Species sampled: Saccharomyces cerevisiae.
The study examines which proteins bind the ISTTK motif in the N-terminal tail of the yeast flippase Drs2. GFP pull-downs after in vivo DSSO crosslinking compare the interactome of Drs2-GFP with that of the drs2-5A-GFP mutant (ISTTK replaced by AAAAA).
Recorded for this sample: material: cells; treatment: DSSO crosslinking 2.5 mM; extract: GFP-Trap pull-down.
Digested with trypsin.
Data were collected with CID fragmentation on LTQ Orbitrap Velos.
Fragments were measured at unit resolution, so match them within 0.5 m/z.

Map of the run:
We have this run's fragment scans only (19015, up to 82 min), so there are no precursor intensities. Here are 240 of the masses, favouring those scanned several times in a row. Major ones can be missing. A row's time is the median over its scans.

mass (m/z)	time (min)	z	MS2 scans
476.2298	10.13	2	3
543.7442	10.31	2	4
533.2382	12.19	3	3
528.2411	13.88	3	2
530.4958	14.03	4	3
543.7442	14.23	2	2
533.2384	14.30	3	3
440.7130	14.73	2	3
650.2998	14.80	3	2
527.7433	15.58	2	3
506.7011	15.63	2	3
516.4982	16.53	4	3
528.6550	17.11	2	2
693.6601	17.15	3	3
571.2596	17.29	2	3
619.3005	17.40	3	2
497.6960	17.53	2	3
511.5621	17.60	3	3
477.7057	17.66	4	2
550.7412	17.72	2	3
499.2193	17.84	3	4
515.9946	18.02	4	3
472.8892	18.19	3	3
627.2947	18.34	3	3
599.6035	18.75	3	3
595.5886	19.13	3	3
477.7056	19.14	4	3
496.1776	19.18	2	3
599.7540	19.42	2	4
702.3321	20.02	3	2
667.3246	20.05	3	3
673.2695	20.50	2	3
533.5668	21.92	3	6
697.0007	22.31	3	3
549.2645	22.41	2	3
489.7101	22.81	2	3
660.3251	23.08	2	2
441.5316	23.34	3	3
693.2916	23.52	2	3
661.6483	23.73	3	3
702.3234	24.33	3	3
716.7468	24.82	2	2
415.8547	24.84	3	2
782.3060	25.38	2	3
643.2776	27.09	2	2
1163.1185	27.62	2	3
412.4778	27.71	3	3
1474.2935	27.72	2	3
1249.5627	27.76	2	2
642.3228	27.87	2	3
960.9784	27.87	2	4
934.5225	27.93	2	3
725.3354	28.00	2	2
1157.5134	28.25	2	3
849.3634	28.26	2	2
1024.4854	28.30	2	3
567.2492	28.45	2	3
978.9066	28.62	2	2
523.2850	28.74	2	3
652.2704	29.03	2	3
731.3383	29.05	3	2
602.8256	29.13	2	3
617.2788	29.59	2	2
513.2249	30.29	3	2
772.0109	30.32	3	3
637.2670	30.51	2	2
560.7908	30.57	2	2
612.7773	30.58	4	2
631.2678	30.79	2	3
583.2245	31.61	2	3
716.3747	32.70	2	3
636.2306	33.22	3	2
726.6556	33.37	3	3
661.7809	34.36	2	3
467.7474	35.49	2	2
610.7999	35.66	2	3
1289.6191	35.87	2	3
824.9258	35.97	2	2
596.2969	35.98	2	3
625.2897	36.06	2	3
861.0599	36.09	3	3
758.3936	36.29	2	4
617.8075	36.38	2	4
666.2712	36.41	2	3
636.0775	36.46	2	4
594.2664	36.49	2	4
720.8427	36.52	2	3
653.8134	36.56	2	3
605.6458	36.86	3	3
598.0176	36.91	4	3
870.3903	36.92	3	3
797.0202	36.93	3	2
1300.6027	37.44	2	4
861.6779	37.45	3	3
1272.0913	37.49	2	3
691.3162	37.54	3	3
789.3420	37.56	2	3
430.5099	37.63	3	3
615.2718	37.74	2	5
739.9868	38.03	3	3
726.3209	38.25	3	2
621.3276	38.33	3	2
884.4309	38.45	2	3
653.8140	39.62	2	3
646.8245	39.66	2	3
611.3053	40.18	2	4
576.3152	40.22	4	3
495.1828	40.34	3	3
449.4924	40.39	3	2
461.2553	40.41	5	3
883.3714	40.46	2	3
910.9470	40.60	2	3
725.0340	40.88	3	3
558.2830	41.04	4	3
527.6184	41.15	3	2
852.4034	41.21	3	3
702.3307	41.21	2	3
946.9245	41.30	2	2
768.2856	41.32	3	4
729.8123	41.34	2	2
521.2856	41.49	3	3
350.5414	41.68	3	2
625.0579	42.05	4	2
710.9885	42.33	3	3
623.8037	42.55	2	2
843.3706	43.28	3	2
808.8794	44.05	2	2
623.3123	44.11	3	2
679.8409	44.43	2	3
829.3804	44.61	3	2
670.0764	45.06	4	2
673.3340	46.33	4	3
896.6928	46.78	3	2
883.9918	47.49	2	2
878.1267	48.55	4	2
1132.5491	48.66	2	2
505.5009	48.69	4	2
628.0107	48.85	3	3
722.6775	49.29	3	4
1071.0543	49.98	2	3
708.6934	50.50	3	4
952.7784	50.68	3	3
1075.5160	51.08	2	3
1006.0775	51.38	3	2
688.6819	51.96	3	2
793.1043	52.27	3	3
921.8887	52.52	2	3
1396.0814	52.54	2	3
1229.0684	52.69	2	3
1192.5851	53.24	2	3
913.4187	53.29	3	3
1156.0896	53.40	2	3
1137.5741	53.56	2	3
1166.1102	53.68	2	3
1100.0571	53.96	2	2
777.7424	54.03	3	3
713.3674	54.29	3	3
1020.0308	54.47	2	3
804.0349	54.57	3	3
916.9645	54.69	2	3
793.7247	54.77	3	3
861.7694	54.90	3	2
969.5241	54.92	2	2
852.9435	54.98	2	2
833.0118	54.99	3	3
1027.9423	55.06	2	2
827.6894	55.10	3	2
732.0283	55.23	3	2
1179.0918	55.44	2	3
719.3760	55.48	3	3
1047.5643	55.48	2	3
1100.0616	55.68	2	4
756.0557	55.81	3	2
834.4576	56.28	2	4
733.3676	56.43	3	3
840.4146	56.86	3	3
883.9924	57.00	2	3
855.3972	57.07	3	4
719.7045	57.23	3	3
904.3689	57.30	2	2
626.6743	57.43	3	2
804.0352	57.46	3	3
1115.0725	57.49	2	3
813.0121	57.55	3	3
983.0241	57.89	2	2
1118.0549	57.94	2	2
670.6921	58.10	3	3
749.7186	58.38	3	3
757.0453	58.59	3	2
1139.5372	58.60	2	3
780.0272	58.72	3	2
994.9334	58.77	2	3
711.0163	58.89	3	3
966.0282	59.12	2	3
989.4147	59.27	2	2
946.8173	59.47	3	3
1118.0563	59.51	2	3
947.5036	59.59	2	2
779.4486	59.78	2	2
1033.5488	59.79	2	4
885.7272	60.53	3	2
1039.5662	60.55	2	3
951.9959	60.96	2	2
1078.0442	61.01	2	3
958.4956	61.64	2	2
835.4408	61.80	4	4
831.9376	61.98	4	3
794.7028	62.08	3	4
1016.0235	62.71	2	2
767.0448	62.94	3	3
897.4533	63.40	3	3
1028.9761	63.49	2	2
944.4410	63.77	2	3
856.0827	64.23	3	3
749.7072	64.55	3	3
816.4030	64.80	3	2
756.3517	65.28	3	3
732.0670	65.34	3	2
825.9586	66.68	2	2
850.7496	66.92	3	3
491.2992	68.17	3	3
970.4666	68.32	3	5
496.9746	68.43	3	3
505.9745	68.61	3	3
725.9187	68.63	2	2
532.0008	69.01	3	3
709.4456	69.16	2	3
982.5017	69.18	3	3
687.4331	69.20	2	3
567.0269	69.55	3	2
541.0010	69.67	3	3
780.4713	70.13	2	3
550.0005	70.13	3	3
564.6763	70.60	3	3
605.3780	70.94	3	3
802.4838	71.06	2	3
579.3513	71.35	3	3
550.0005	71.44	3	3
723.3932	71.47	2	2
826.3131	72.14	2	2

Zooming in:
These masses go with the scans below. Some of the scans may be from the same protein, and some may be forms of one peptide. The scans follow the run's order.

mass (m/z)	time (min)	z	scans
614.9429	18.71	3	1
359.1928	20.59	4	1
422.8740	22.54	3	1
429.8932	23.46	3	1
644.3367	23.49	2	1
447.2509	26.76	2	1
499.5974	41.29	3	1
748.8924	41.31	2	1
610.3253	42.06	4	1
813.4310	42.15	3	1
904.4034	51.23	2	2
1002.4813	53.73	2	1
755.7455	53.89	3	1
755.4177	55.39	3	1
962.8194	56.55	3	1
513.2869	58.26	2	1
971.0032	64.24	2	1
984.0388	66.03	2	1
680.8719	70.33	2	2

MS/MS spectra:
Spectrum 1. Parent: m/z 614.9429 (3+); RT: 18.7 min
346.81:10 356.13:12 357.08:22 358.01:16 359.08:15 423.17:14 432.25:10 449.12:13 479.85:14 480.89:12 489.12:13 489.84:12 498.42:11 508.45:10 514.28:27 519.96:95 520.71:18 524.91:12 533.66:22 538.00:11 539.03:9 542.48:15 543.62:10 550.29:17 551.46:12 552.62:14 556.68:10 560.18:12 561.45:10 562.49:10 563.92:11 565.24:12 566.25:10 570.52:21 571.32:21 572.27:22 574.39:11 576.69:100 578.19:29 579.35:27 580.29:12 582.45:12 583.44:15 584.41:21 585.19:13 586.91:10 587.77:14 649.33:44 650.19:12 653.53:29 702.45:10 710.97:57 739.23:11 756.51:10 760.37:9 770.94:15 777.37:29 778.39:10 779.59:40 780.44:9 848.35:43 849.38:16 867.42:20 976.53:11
Assignment: DGLHDSNKQAQAENC(+57.02)R - 0.99
Explained peaks: y3 (449.12); y4 (578.19); y5 (649.33); y6 (777.37); y7 (848.35); y8 (976.53); y11^2 (653.53); y12^2 (710.97); y13^2 (779.59); y13^3 (519.96); y15^3 (576.69); b4 (423.17); b7 (739.23); b8 (867.42); b9^2 (498.42); y6-NH3 (760.37); y5 iso1 (650.19); y6 iso1 (778.39); y7 iso1 (849.38)

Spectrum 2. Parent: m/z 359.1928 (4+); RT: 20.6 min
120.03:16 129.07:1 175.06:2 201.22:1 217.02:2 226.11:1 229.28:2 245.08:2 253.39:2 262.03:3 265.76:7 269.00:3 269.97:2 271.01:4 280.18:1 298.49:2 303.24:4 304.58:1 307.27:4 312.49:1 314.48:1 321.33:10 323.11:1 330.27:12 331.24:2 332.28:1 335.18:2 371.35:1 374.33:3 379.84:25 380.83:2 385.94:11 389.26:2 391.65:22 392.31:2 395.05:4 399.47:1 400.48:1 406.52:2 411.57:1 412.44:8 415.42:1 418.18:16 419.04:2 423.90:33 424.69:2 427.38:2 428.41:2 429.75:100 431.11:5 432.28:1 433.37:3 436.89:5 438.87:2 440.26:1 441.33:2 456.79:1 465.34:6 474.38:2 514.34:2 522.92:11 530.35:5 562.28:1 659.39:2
Assignment: FNKDGNVEVQKR - 0.99
Explained peaks: y2 (303.24); y3 (431.11); y4 (530.35); y6^2 (379.84); y7^2 (436.89); y8^2 (465.34); y9^2 (522.92); y10^3 (391.65); y11^3 (429.75); b2 (262.03); y5^2 or b6-NH3^2 (330.27); y11-H2O^3 or y11-NH3^3 (423.90); F immonium (120.03); y3 iso1 (432.28)

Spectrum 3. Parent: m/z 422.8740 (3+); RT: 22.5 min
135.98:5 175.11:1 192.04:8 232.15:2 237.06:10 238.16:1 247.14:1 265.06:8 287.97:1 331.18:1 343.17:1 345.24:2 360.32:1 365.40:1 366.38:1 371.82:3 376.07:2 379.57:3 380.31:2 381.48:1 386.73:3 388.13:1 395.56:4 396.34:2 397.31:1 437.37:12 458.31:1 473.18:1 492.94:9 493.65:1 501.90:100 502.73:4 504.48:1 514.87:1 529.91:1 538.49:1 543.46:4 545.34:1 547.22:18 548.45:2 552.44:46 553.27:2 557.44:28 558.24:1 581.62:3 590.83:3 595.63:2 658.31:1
Assignment: YTEDREQIGR - 0.99
Explained peaks: y3 (345.24); y7^2 (437.37); y8^2 (501.90); y9^2 (552.44); b2 (265.06); b9^2 (547.22); y8-H2O^2 (492.94); y9-H2O^2 (543.46); a2 or y4^2 (237.06)

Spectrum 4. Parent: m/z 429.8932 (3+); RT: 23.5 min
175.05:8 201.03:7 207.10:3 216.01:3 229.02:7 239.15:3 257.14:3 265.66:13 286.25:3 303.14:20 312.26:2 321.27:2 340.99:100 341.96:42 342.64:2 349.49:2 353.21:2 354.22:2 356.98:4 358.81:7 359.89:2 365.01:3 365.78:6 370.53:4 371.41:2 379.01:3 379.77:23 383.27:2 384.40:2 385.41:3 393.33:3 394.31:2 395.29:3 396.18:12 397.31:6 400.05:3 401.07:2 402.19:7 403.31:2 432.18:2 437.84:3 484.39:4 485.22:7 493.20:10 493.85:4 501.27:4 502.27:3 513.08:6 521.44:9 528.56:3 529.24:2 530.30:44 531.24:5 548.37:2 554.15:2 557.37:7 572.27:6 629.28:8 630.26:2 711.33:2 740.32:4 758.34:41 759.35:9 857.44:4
Assignment: DLKGASGEVQQR - 0.99
Explained peaks: y1 (175.05); y2 (303.14); y4 (530.30); y4^2 (265.66); y6^2 (358.81); y7^2 (402.19); y8^2 (437.84); b2 (229.02); b5 (485.22); b6 (572.27); b7 (629.28); b8 (758.34); b8^2 (379.77); b9 (857.44); b10^2 (493.20); b11^2 (557.37); y10-H2O^2 (521.44); b4-H2O (396.18); b8-H2O (740.32); y4 iso1 (531.24); b7 iso1 (630.26); b8 iso1 (759.35)

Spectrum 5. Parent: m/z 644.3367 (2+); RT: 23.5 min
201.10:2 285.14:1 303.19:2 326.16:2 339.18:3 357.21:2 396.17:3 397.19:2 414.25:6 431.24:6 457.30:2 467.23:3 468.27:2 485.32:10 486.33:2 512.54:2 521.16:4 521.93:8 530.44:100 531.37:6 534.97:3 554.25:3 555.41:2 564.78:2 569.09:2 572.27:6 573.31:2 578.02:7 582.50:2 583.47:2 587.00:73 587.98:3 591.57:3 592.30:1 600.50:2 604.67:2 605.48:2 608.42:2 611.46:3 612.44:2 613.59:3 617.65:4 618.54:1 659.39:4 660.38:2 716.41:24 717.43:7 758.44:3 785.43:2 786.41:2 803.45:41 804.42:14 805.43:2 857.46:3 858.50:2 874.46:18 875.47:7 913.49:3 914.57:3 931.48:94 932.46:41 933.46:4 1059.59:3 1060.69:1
Same neutral mass as scan 4, at another charge and at about the same time. Shared peaks include that scan's b5, b6, b8 and y2.
Assignment: DLKGASGEVQQR - 0.99
Explained peaks: y2 (303.19); y3 (431.24); y5 (659.39); y6 (716.41); y7 (803.45); y8 (874.46); y9 (931.48); y10 (1059.59); y11^2 (587.00); b5 (485.32); b6 (572.27); b8 (758.44); y9-H2O (913.49); b3-H2O (339.18); b4-H2O (396.17); b5-H2O (467.23); b6-H2O (554.25); b7-H2O (611.46); a5 (457.30); y4 or y10^2 (530.44); b5 iso1 (486.33); b6-H2O iso1 (555.41); b6 iso1 (573.31); y5 iso1 (660.38); y6 iso1 (717.43); y7 iso1 (804.42); y8 iso1 (875.47); y9 iso1 (932.46); y10 iso1 (1060.69)

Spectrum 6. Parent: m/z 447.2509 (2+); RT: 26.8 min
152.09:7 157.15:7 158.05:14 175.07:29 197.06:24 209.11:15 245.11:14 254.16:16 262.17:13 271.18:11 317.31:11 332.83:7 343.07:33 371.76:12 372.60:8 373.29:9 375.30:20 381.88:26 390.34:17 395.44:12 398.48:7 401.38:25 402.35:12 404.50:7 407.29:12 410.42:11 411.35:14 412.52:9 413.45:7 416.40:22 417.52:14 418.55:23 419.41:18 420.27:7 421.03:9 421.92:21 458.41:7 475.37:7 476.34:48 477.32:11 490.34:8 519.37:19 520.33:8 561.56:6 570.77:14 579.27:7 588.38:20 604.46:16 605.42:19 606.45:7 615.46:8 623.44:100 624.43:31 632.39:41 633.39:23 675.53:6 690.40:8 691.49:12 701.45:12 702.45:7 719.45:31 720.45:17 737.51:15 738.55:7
Assignment: RNFTSIR - 0.95
Explained peaks: y1 (175.07); y3 (375.30); y4 (476.34); y5 (623.44); y6 (737.51); b2 (271.18); b4 (519.37); b6 (719.45); y1-H2O (157.15); y4-H2O (458.41); y5-H2O (605.42); b2-NH3 (254.16); b5-H2O (588.38); b6-H2O (701.45); a3 (390.34); y4 iso1 (477.32); b4 iso1 (520.33); y5 iso1 (624.43); y6 iso1 (738.55)

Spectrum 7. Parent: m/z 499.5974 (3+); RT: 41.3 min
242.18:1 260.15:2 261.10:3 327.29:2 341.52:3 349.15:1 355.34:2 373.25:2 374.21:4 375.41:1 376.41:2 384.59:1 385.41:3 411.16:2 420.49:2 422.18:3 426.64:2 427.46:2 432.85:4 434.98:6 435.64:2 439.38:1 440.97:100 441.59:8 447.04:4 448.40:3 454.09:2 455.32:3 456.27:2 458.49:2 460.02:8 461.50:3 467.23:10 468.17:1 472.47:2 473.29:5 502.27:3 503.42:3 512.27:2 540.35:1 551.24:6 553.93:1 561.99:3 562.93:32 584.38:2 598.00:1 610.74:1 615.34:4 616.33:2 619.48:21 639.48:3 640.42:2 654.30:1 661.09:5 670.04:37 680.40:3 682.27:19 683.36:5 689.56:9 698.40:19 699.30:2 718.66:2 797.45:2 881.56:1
Assignment: TGTLTQNVMEFKK - 0.99
Explained peaks: y3 (422.18); y4 (551.24); y5 (682.27); y7^2 (448.40); y8^2 (512.27); y9^2 (562.93); y10^2 (619.48); y11^2 (670.04); y11-H2O^3 (440.97); y12-H2O^2 (689.56); y12^2 or b7-H2O (698.40); y5 iso1 (683.36)

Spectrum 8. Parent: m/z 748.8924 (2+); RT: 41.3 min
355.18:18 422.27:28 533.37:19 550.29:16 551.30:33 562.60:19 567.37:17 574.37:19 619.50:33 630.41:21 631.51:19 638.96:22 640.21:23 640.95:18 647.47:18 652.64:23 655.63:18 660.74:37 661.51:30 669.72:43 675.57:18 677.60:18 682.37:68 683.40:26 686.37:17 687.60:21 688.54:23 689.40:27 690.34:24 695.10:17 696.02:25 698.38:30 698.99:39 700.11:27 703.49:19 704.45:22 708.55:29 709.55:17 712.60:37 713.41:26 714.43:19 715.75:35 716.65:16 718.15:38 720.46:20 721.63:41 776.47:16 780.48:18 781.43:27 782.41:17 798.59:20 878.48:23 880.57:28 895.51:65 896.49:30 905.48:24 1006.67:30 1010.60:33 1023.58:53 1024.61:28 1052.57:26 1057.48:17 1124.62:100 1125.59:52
Same neutral mass as scan 7, at another charge and at about the same time. Shared peaks include scan 7's y3, y4, y5 and y10^2.
Assignment: TGTLTQNVMEFKK - 0.99
Explained peaks: y3 (422.27); y4 (551.30); y5 (682.37); y6 (781.43); y7 (895.51); y8 (1023.58); y9 (1124.62); y10^2 (619.50); y4-H2O (533.37); y7-NH3 (878.48); b4-H2O (355.18); b10-H2O (1057.48); a6 (574.37); b7-H2O or y12^2 (698.38); y5 iso1 (683.40); y6 iso1 (782.41); y7 iso1 (896.49); y8 iso1 (1024.61); y9 iso1 (1125.59)

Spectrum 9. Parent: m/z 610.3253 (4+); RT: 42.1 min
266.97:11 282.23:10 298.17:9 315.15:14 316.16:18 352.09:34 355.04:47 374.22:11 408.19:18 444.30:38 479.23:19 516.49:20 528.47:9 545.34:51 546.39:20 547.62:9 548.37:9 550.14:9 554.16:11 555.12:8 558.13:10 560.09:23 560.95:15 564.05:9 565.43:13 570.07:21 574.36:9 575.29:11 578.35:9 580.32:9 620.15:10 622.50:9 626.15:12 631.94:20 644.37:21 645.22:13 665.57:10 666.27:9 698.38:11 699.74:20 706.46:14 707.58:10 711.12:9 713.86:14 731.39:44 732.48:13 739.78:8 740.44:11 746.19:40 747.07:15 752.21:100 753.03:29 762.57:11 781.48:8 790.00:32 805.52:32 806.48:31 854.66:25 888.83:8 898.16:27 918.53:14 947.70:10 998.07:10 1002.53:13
Assignment: AIDKLQEELHKDASESVTPVTK - 0.99
Explained peaks: y4 (444.30); y5 (545.34); y6 (644.37); y7 (731.39); y20^3 (752.21); b12^2 (711.12); b13^2 (746.19); b15^2 (854.66); b16^2 (898.16); b18^2 (998.07); b14^2 or y21^3 (790.00); b17^2 or y9 (947.70); y5 iso1 (546.39); y7 iso1 (732.48)

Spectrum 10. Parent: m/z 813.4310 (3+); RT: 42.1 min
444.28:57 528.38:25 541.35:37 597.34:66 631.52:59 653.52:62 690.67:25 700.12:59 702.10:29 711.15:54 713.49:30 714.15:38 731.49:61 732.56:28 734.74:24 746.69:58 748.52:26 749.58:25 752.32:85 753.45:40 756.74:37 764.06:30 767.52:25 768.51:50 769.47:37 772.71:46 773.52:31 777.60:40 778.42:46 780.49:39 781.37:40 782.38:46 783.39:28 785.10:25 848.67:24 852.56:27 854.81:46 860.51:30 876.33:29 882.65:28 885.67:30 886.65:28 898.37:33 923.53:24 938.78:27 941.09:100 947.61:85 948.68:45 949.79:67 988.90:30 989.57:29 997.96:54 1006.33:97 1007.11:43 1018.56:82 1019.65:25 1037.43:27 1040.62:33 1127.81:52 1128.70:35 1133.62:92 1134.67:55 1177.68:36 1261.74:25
The same neutral mass as scan 9, in a different charge state and at about the same time. Recurring here: that scan's b12^2, b15^2, b18^2, y4 and y7.
Assignment: AIDKLQEELHKDASESVTPVTK - 0.99
Explained peaks: y4 (444.28); y7 (731.49); y8 (860.51); y10 (1018.56); y11 (1133.62); y12 (1261.74); y12^2 (631.52); y13^2 (700.12); y14^2 (756.74); y16^2 (885.67); y17^2 (949.79); y18^2 (1006.33); y20^2 (1127.81); b5 (541.35); b9 (1040.62); b10 (1177.68); b11^2 (653.52); b12^2 (711.15); b13^2 (746.69); b15^2 (854.81); b18^2 (997.96); y5-NH3 (528.38); b7-H2O (780.49); b12-H2O^2 (702.10); y9 or b17^2 (947.61); y7 iso1 (732.56); y10 iso1 (1019.65); y11 iso1 (1134.67)

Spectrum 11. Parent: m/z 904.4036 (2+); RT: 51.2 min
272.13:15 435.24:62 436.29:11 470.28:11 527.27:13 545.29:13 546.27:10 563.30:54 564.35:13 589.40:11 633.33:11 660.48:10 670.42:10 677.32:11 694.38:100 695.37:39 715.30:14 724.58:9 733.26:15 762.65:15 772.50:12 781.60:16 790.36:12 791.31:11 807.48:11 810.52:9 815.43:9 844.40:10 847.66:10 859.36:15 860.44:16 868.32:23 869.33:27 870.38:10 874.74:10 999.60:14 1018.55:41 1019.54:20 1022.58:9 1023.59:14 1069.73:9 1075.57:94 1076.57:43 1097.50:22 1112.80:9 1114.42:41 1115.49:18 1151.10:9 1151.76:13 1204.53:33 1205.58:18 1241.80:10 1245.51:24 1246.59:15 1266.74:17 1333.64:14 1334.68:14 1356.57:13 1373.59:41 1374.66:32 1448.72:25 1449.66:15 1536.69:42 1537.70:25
Assignment: DMIDEEGNPIMQYPR - 0.90 / DMIDEEGPNIMQYPR - 0.10
Two adjacent residues could be the other way round.
Explained peaks, taking the likeliest candidate: y2 (272.13); y3 (435.24); y4 (563.30); y5 (694.38); y6 (807.48); y8 (1018.55); y9 (1075.57); y10 (1204.53); y11 (1333.64); y12 (1448.72); y13^2 (781.60); b6 (733.26); b10 (1114.42); b11 (1245.51); b12 (1373.59); b13 (1536.69); y4-H2O (545.29); y5-NH3 (677.32); b6-H2O (715.30); b10-NH3 (1097.50); b12-NH3 (1356.57); b7 or y6-NH3 (790.36); y3 iso1 (436.29); y4 iso1 (564.35); y5 iso1 (695.37); y8 iso1 (1019.54); y9 iso1 (1076.57); b10 iso1 (1115.49); y10 iso1 (1205.58); b11 iso1 (1246.59); y11 iso1 (1334.68); b12 iso1 (1374.66); y12 iso1 (1449.66); b13 iso1 (1537.70)

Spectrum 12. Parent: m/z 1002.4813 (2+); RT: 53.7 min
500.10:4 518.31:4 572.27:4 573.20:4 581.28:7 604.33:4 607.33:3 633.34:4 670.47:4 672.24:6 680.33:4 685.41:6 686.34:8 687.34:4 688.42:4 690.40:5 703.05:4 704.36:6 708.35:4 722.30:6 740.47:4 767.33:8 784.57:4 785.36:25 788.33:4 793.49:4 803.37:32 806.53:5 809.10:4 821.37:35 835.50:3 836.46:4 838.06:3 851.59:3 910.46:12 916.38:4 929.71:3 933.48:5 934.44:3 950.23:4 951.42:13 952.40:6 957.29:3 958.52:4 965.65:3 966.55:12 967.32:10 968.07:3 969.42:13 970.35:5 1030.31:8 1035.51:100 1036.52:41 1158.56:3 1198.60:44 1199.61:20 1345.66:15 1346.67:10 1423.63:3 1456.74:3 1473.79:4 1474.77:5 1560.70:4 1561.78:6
Assignment: ALSGNSQ(+0.98)FYPEEVTFVSK - 0.55 / ALSGN(+0.98)SQFYPEEVTFVSK - 0.35
The doubt is over which residue is modified.
Explained peaks, taking the likeliest candidate: y5 (581.28); y6 (680.33); y9 (1035.51); y9^2 (518.31); y10 (1198.60); y11 (1345.66); y12 (1474.77); y13 (1561.78); y16^2 (910.46); b9 (969.42); b13 (1423.63); y12-H2O (1456.74); b8-H2O (788.33); b9-H2O (951.42); b9 iso1 (970.35); y9 iso1 (1036.52); y10 iso1 (1199.61); y11 iso1 (1346.67)

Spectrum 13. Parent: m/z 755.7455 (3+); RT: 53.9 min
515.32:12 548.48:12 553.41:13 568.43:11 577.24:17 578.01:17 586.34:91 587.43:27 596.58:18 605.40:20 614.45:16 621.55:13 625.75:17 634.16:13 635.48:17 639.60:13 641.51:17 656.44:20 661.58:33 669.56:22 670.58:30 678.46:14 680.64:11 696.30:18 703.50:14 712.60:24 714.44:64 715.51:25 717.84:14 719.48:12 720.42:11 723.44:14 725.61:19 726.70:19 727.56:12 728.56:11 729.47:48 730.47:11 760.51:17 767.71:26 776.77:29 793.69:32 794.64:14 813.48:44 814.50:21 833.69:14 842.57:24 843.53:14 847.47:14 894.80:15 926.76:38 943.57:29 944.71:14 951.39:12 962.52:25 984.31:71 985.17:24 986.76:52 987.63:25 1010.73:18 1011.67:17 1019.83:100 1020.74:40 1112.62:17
Assignment: NLADGEIRNEPITIN(+0.98)NVLLR - 0.85 / NLADGEIRNEPITINN(+0.98)VLLR - 0.10
The doubt is over which residue is modified.
Explained peaks, taking the likeliest candidate: y5 (614.45); y6 (729.47); y7 (842.57); y8 (943.57); y14^2 (833.69); y16^2 (926.76); y17^2 (984.31); y18^2 (1019.83); b10 (1112.62); b11^2 (605.40); b13^2 (712.60); y6 iso1 (730.47); y7 iso1 (843.53); y8 iso1 (944.71)

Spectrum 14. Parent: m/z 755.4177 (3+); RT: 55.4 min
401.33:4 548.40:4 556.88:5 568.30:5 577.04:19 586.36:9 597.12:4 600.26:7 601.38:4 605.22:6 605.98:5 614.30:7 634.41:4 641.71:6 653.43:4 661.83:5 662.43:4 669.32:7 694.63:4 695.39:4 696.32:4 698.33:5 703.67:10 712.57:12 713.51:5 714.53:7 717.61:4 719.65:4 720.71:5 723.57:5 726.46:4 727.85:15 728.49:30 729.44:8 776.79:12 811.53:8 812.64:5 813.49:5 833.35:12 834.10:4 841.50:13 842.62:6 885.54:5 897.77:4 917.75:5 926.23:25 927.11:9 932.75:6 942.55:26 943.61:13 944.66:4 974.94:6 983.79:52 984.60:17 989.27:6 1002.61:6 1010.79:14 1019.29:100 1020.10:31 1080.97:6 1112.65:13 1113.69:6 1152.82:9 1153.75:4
Against scan 13, the neutral mass is about 0.98 Da lighter. The peaks in common include that scan's b10, b13^2, y5 and y14^2.
Assignment: NLADGEIRNEPITINNVLLR - 0.99
Explained peaks: y3 (401.33); y5 (614.30); y6 (728.49); y7 (841.50); y8 (942.55); y10 (1152.82); y10^2 (577.04); y13^2 (776.79); y14^2 (833.35); y15^2 (897.77); y16^2 (926.23); y17^2 (983.79); y18^2 (1019.29); b6 (600.26); b10 (1112.65); b10^2 (556.88); b12^2 (661.83); b13^2 (712.57); b17^2 (932.75); b18^2 (989.27); b7-NH3 (696.32); b13-H2O^2 (703.67); b6 iso1 (601.38); y6 iso1 (729.44); y7 iso1 (842.62); y8 iso1 (943.61); b10 iso1 (1113.69); y10 iso1 (1153.75)

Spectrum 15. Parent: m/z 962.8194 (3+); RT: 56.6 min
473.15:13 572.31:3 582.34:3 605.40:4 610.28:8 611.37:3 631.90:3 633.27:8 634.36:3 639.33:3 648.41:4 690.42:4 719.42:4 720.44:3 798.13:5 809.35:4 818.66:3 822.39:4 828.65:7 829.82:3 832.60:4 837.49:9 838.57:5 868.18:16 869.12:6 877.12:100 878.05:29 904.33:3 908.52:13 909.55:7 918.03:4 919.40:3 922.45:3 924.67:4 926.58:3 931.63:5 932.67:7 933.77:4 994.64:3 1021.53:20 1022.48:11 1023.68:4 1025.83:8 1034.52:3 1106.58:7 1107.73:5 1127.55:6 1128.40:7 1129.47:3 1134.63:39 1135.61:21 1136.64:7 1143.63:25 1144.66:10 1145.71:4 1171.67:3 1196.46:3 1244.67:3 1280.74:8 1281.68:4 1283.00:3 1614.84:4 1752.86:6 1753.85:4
Assignment: (-17.03)-QLAAEHGFALIPPYDHPDVIAGQGTSAK - 0.99
Explained peaks: y7 (648.41); y8 (719.42); y9 (832.60); y10 (931.63); y12 (1143.63); y12^2 (572.31); y13 (1280.74); y16^2 (828.65); y17 (1752.86); y17^2 (877.12); y22^2 (1127.55); b6 (633.27); b7 (690.42); b8 (837.49); b9 (908.52); b10 (1021.53); b11 (1134.63); y17-H2O^2 (868.18); b6 iso1 (634.36); b8 iso1 (838.57); b9 iso1 (909.55); b10 iso1 (1022.48); b11 iso1 (1135.61); y12 iso1 (1144.66); y13 iso1 (1281.68); y17 iso1 (1753.85)

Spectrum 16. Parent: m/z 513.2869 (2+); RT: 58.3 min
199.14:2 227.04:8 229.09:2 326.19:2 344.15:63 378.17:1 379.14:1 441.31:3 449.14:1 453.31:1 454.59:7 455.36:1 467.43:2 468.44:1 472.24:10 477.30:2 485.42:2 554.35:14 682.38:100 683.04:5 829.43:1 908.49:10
Assignment: LETYFPKK - 0.30
Explained peaks: y5 (682.38); b3 (344.15); b3-H2O (326.19)

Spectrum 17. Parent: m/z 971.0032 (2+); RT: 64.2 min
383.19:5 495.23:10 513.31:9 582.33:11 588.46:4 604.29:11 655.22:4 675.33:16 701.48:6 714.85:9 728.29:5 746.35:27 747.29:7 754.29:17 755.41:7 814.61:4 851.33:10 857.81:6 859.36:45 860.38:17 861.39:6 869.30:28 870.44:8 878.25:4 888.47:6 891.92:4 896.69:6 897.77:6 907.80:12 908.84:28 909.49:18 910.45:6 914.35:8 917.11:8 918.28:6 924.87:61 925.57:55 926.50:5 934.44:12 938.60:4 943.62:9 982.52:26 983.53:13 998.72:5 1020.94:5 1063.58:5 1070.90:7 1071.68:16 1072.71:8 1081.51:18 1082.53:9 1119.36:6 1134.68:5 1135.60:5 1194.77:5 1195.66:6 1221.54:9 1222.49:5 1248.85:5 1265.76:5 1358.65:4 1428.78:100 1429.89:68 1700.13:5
Assignment: LQDGVPDC(+57.02)IELLAEAGIK - 0.90
Explained peaks: y6 (588.46); y7 (701.48); y8 (814.61); y9 (943.62); y13 (1428.78); y13^2 (714.85); b5 (513.31); y9-H2O (925.57); b5-H2O (495.23); a6 (582.33); y13 iso1 (1429.89)

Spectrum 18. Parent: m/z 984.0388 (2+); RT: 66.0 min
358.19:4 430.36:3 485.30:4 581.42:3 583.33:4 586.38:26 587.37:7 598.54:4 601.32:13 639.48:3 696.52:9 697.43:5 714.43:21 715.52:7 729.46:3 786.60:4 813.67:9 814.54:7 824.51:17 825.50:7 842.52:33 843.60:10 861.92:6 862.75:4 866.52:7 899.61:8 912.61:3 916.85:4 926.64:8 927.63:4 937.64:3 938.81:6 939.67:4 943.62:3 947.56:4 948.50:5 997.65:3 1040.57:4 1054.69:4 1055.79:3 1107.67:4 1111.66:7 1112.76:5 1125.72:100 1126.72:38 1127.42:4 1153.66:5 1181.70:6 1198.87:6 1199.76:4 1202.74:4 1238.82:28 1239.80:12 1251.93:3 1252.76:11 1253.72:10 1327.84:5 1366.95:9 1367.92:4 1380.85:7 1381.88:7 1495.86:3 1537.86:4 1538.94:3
Assignment: (+42.01)-SDINEKLPELLQDAVLK - 0.99
Explained peaks: y4 (430.36); y7 (786.60); y8 (899.61); y10 (1125.72); y11 (1238.82); y12 (1366.95); y13 (1495.86); b3 (358.19); b5 (601.32); b6 (729.46); b7 (842.52); b10 (1181.70); b13 (1537.86); y10-H2O (1107.67); b5-H2O (583.33); b7-H2O (824.51); a9 (1040.57); a10 (1153.66); b7 iso1 (843.60); y10 iso1 (1126.72); y11 iso1 (1239.80); y12 iso1 (1367.92); b13 iso1 (1538.94)

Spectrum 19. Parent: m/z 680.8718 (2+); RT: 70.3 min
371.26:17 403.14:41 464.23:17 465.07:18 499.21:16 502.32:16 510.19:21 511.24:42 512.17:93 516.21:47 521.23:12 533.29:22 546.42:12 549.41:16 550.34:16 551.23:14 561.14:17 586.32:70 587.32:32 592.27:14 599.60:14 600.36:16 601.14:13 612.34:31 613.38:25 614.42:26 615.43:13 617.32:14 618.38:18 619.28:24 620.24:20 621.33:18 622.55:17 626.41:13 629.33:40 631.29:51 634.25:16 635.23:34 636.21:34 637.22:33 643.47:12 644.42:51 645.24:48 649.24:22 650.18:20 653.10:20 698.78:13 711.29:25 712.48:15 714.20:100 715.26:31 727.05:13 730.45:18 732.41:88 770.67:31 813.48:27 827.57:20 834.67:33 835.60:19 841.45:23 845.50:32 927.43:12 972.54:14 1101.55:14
Assignment: (-17.03)-QYQLLTELELK - 0.99
Explained peaks: y4 (502.32); y5 (631.29); y6 (732.41); y7 (845.50); b3 (403.14); b4 (516.21); b5 (629.33); b6 (730.45); b8 (972.54); b9 (1101.55); y3-H2O (371.26); b4-NH3 (499.21); b5-NH3 (612.34); b7-H2O (841.45)

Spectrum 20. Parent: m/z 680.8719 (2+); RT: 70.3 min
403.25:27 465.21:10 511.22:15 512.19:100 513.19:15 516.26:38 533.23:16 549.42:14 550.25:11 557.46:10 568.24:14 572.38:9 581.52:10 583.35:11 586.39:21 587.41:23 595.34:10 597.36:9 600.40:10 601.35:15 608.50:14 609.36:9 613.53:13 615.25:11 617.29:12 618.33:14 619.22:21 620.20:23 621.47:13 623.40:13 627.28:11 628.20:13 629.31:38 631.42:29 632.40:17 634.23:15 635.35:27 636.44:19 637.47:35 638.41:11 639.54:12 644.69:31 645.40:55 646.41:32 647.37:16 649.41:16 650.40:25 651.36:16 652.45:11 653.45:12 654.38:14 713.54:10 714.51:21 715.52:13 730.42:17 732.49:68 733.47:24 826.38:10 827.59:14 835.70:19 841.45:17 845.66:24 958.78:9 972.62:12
The same precursor as scan 19 and at about the same time. The peaks in common include that scan's b3, b4, b5, b6, b8, y5, y6 and y7.
Assignment: (-17.03)-QYQLLTELELK - 0.99
Explained peaks: y5 (631.42); y6 (732.49); y7 (845.66); y8 (958.78); b3 (403.25); b4 (516.26); b5 (629.31); b6 (730.42); b8 (972.62); b7-H2O (841.45); y6 iso1 (733.47)

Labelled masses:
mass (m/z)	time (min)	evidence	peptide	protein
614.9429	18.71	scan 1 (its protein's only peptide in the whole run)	DGLHDSNKQAQAENC(+57.02)R	SSO2 (rests on one peptide)
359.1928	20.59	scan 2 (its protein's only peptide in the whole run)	FNKDGNVEVQKR	GLR1 (rests on one peptide)
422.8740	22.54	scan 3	YTEDREQIGR	SRY1
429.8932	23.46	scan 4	DLKGASGEVQQR	DNF1
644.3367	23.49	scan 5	DLKGASGEVQQR	DNF1
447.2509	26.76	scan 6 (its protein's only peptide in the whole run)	RNFTSIR	AIM18 (rests on one peptide)
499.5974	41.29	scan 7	TGTLTQNVMEFKK	DNF1 (or a close relative)
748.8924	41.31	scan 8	TGTLTQNVMEFKK	DNF1 (or a close relative)
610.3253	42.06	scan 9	AIDKLQEELHKDASESVTPVTK	CDS1
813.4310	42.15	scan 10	AIDKLQEELHKDASESVTPVTK	CDS1
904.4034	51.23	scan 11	DMIDEEGNPIMQYPR	DNF1
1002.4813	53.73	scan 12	ALSGNSQ(+0.98)FYPEEVTFVSK (site uncertain)	DNF1
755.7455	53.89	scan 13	NLADGEIRNEPITIN(+0.98)NVLLR (site uncertain)	DNF1
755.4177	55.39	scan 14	NLADGEIRNEPITINNVLLR	DNF1
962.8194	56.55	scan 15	(-17.03)-QLAAEHGFALIPPYDHPDVIAGQGTSAK	SRY1
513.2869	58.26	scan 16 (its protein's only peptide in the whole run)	LETYFPKK (only a guess)	URB2, if the peptide is right (rests on one peptide)
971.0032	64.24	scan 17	LQDGVPDC(+57.02)IELLAEAGIK	DNF1
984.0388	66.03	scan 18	(+42.01)-SDINEKLPELLQDAVLK	DYS1
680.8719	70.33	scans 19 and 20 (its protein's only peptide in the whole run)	(-17.03)-QYQLLTELELK	YGR130C (rests on one peptide)

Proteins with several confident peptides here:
- Scans 3 and 15: 2 peptides of L-threo-3-hydroxyaspartate ammonia-lyase (SRY1, P36007). These scans cover residues 125-162 of its 326 residues.
- Scans 4, 5, 7, 8, 11, 12, 13, 14 and 17: 6 peptides of Phospholipid-transporting ATPase DNF1 (DNF1, P32660). These scans cover residues 179-193, 489-508, 669-681, 732-749, 754-765 and 967-984 of its 1571 residues. 1 of the peptides could also come from a close relative.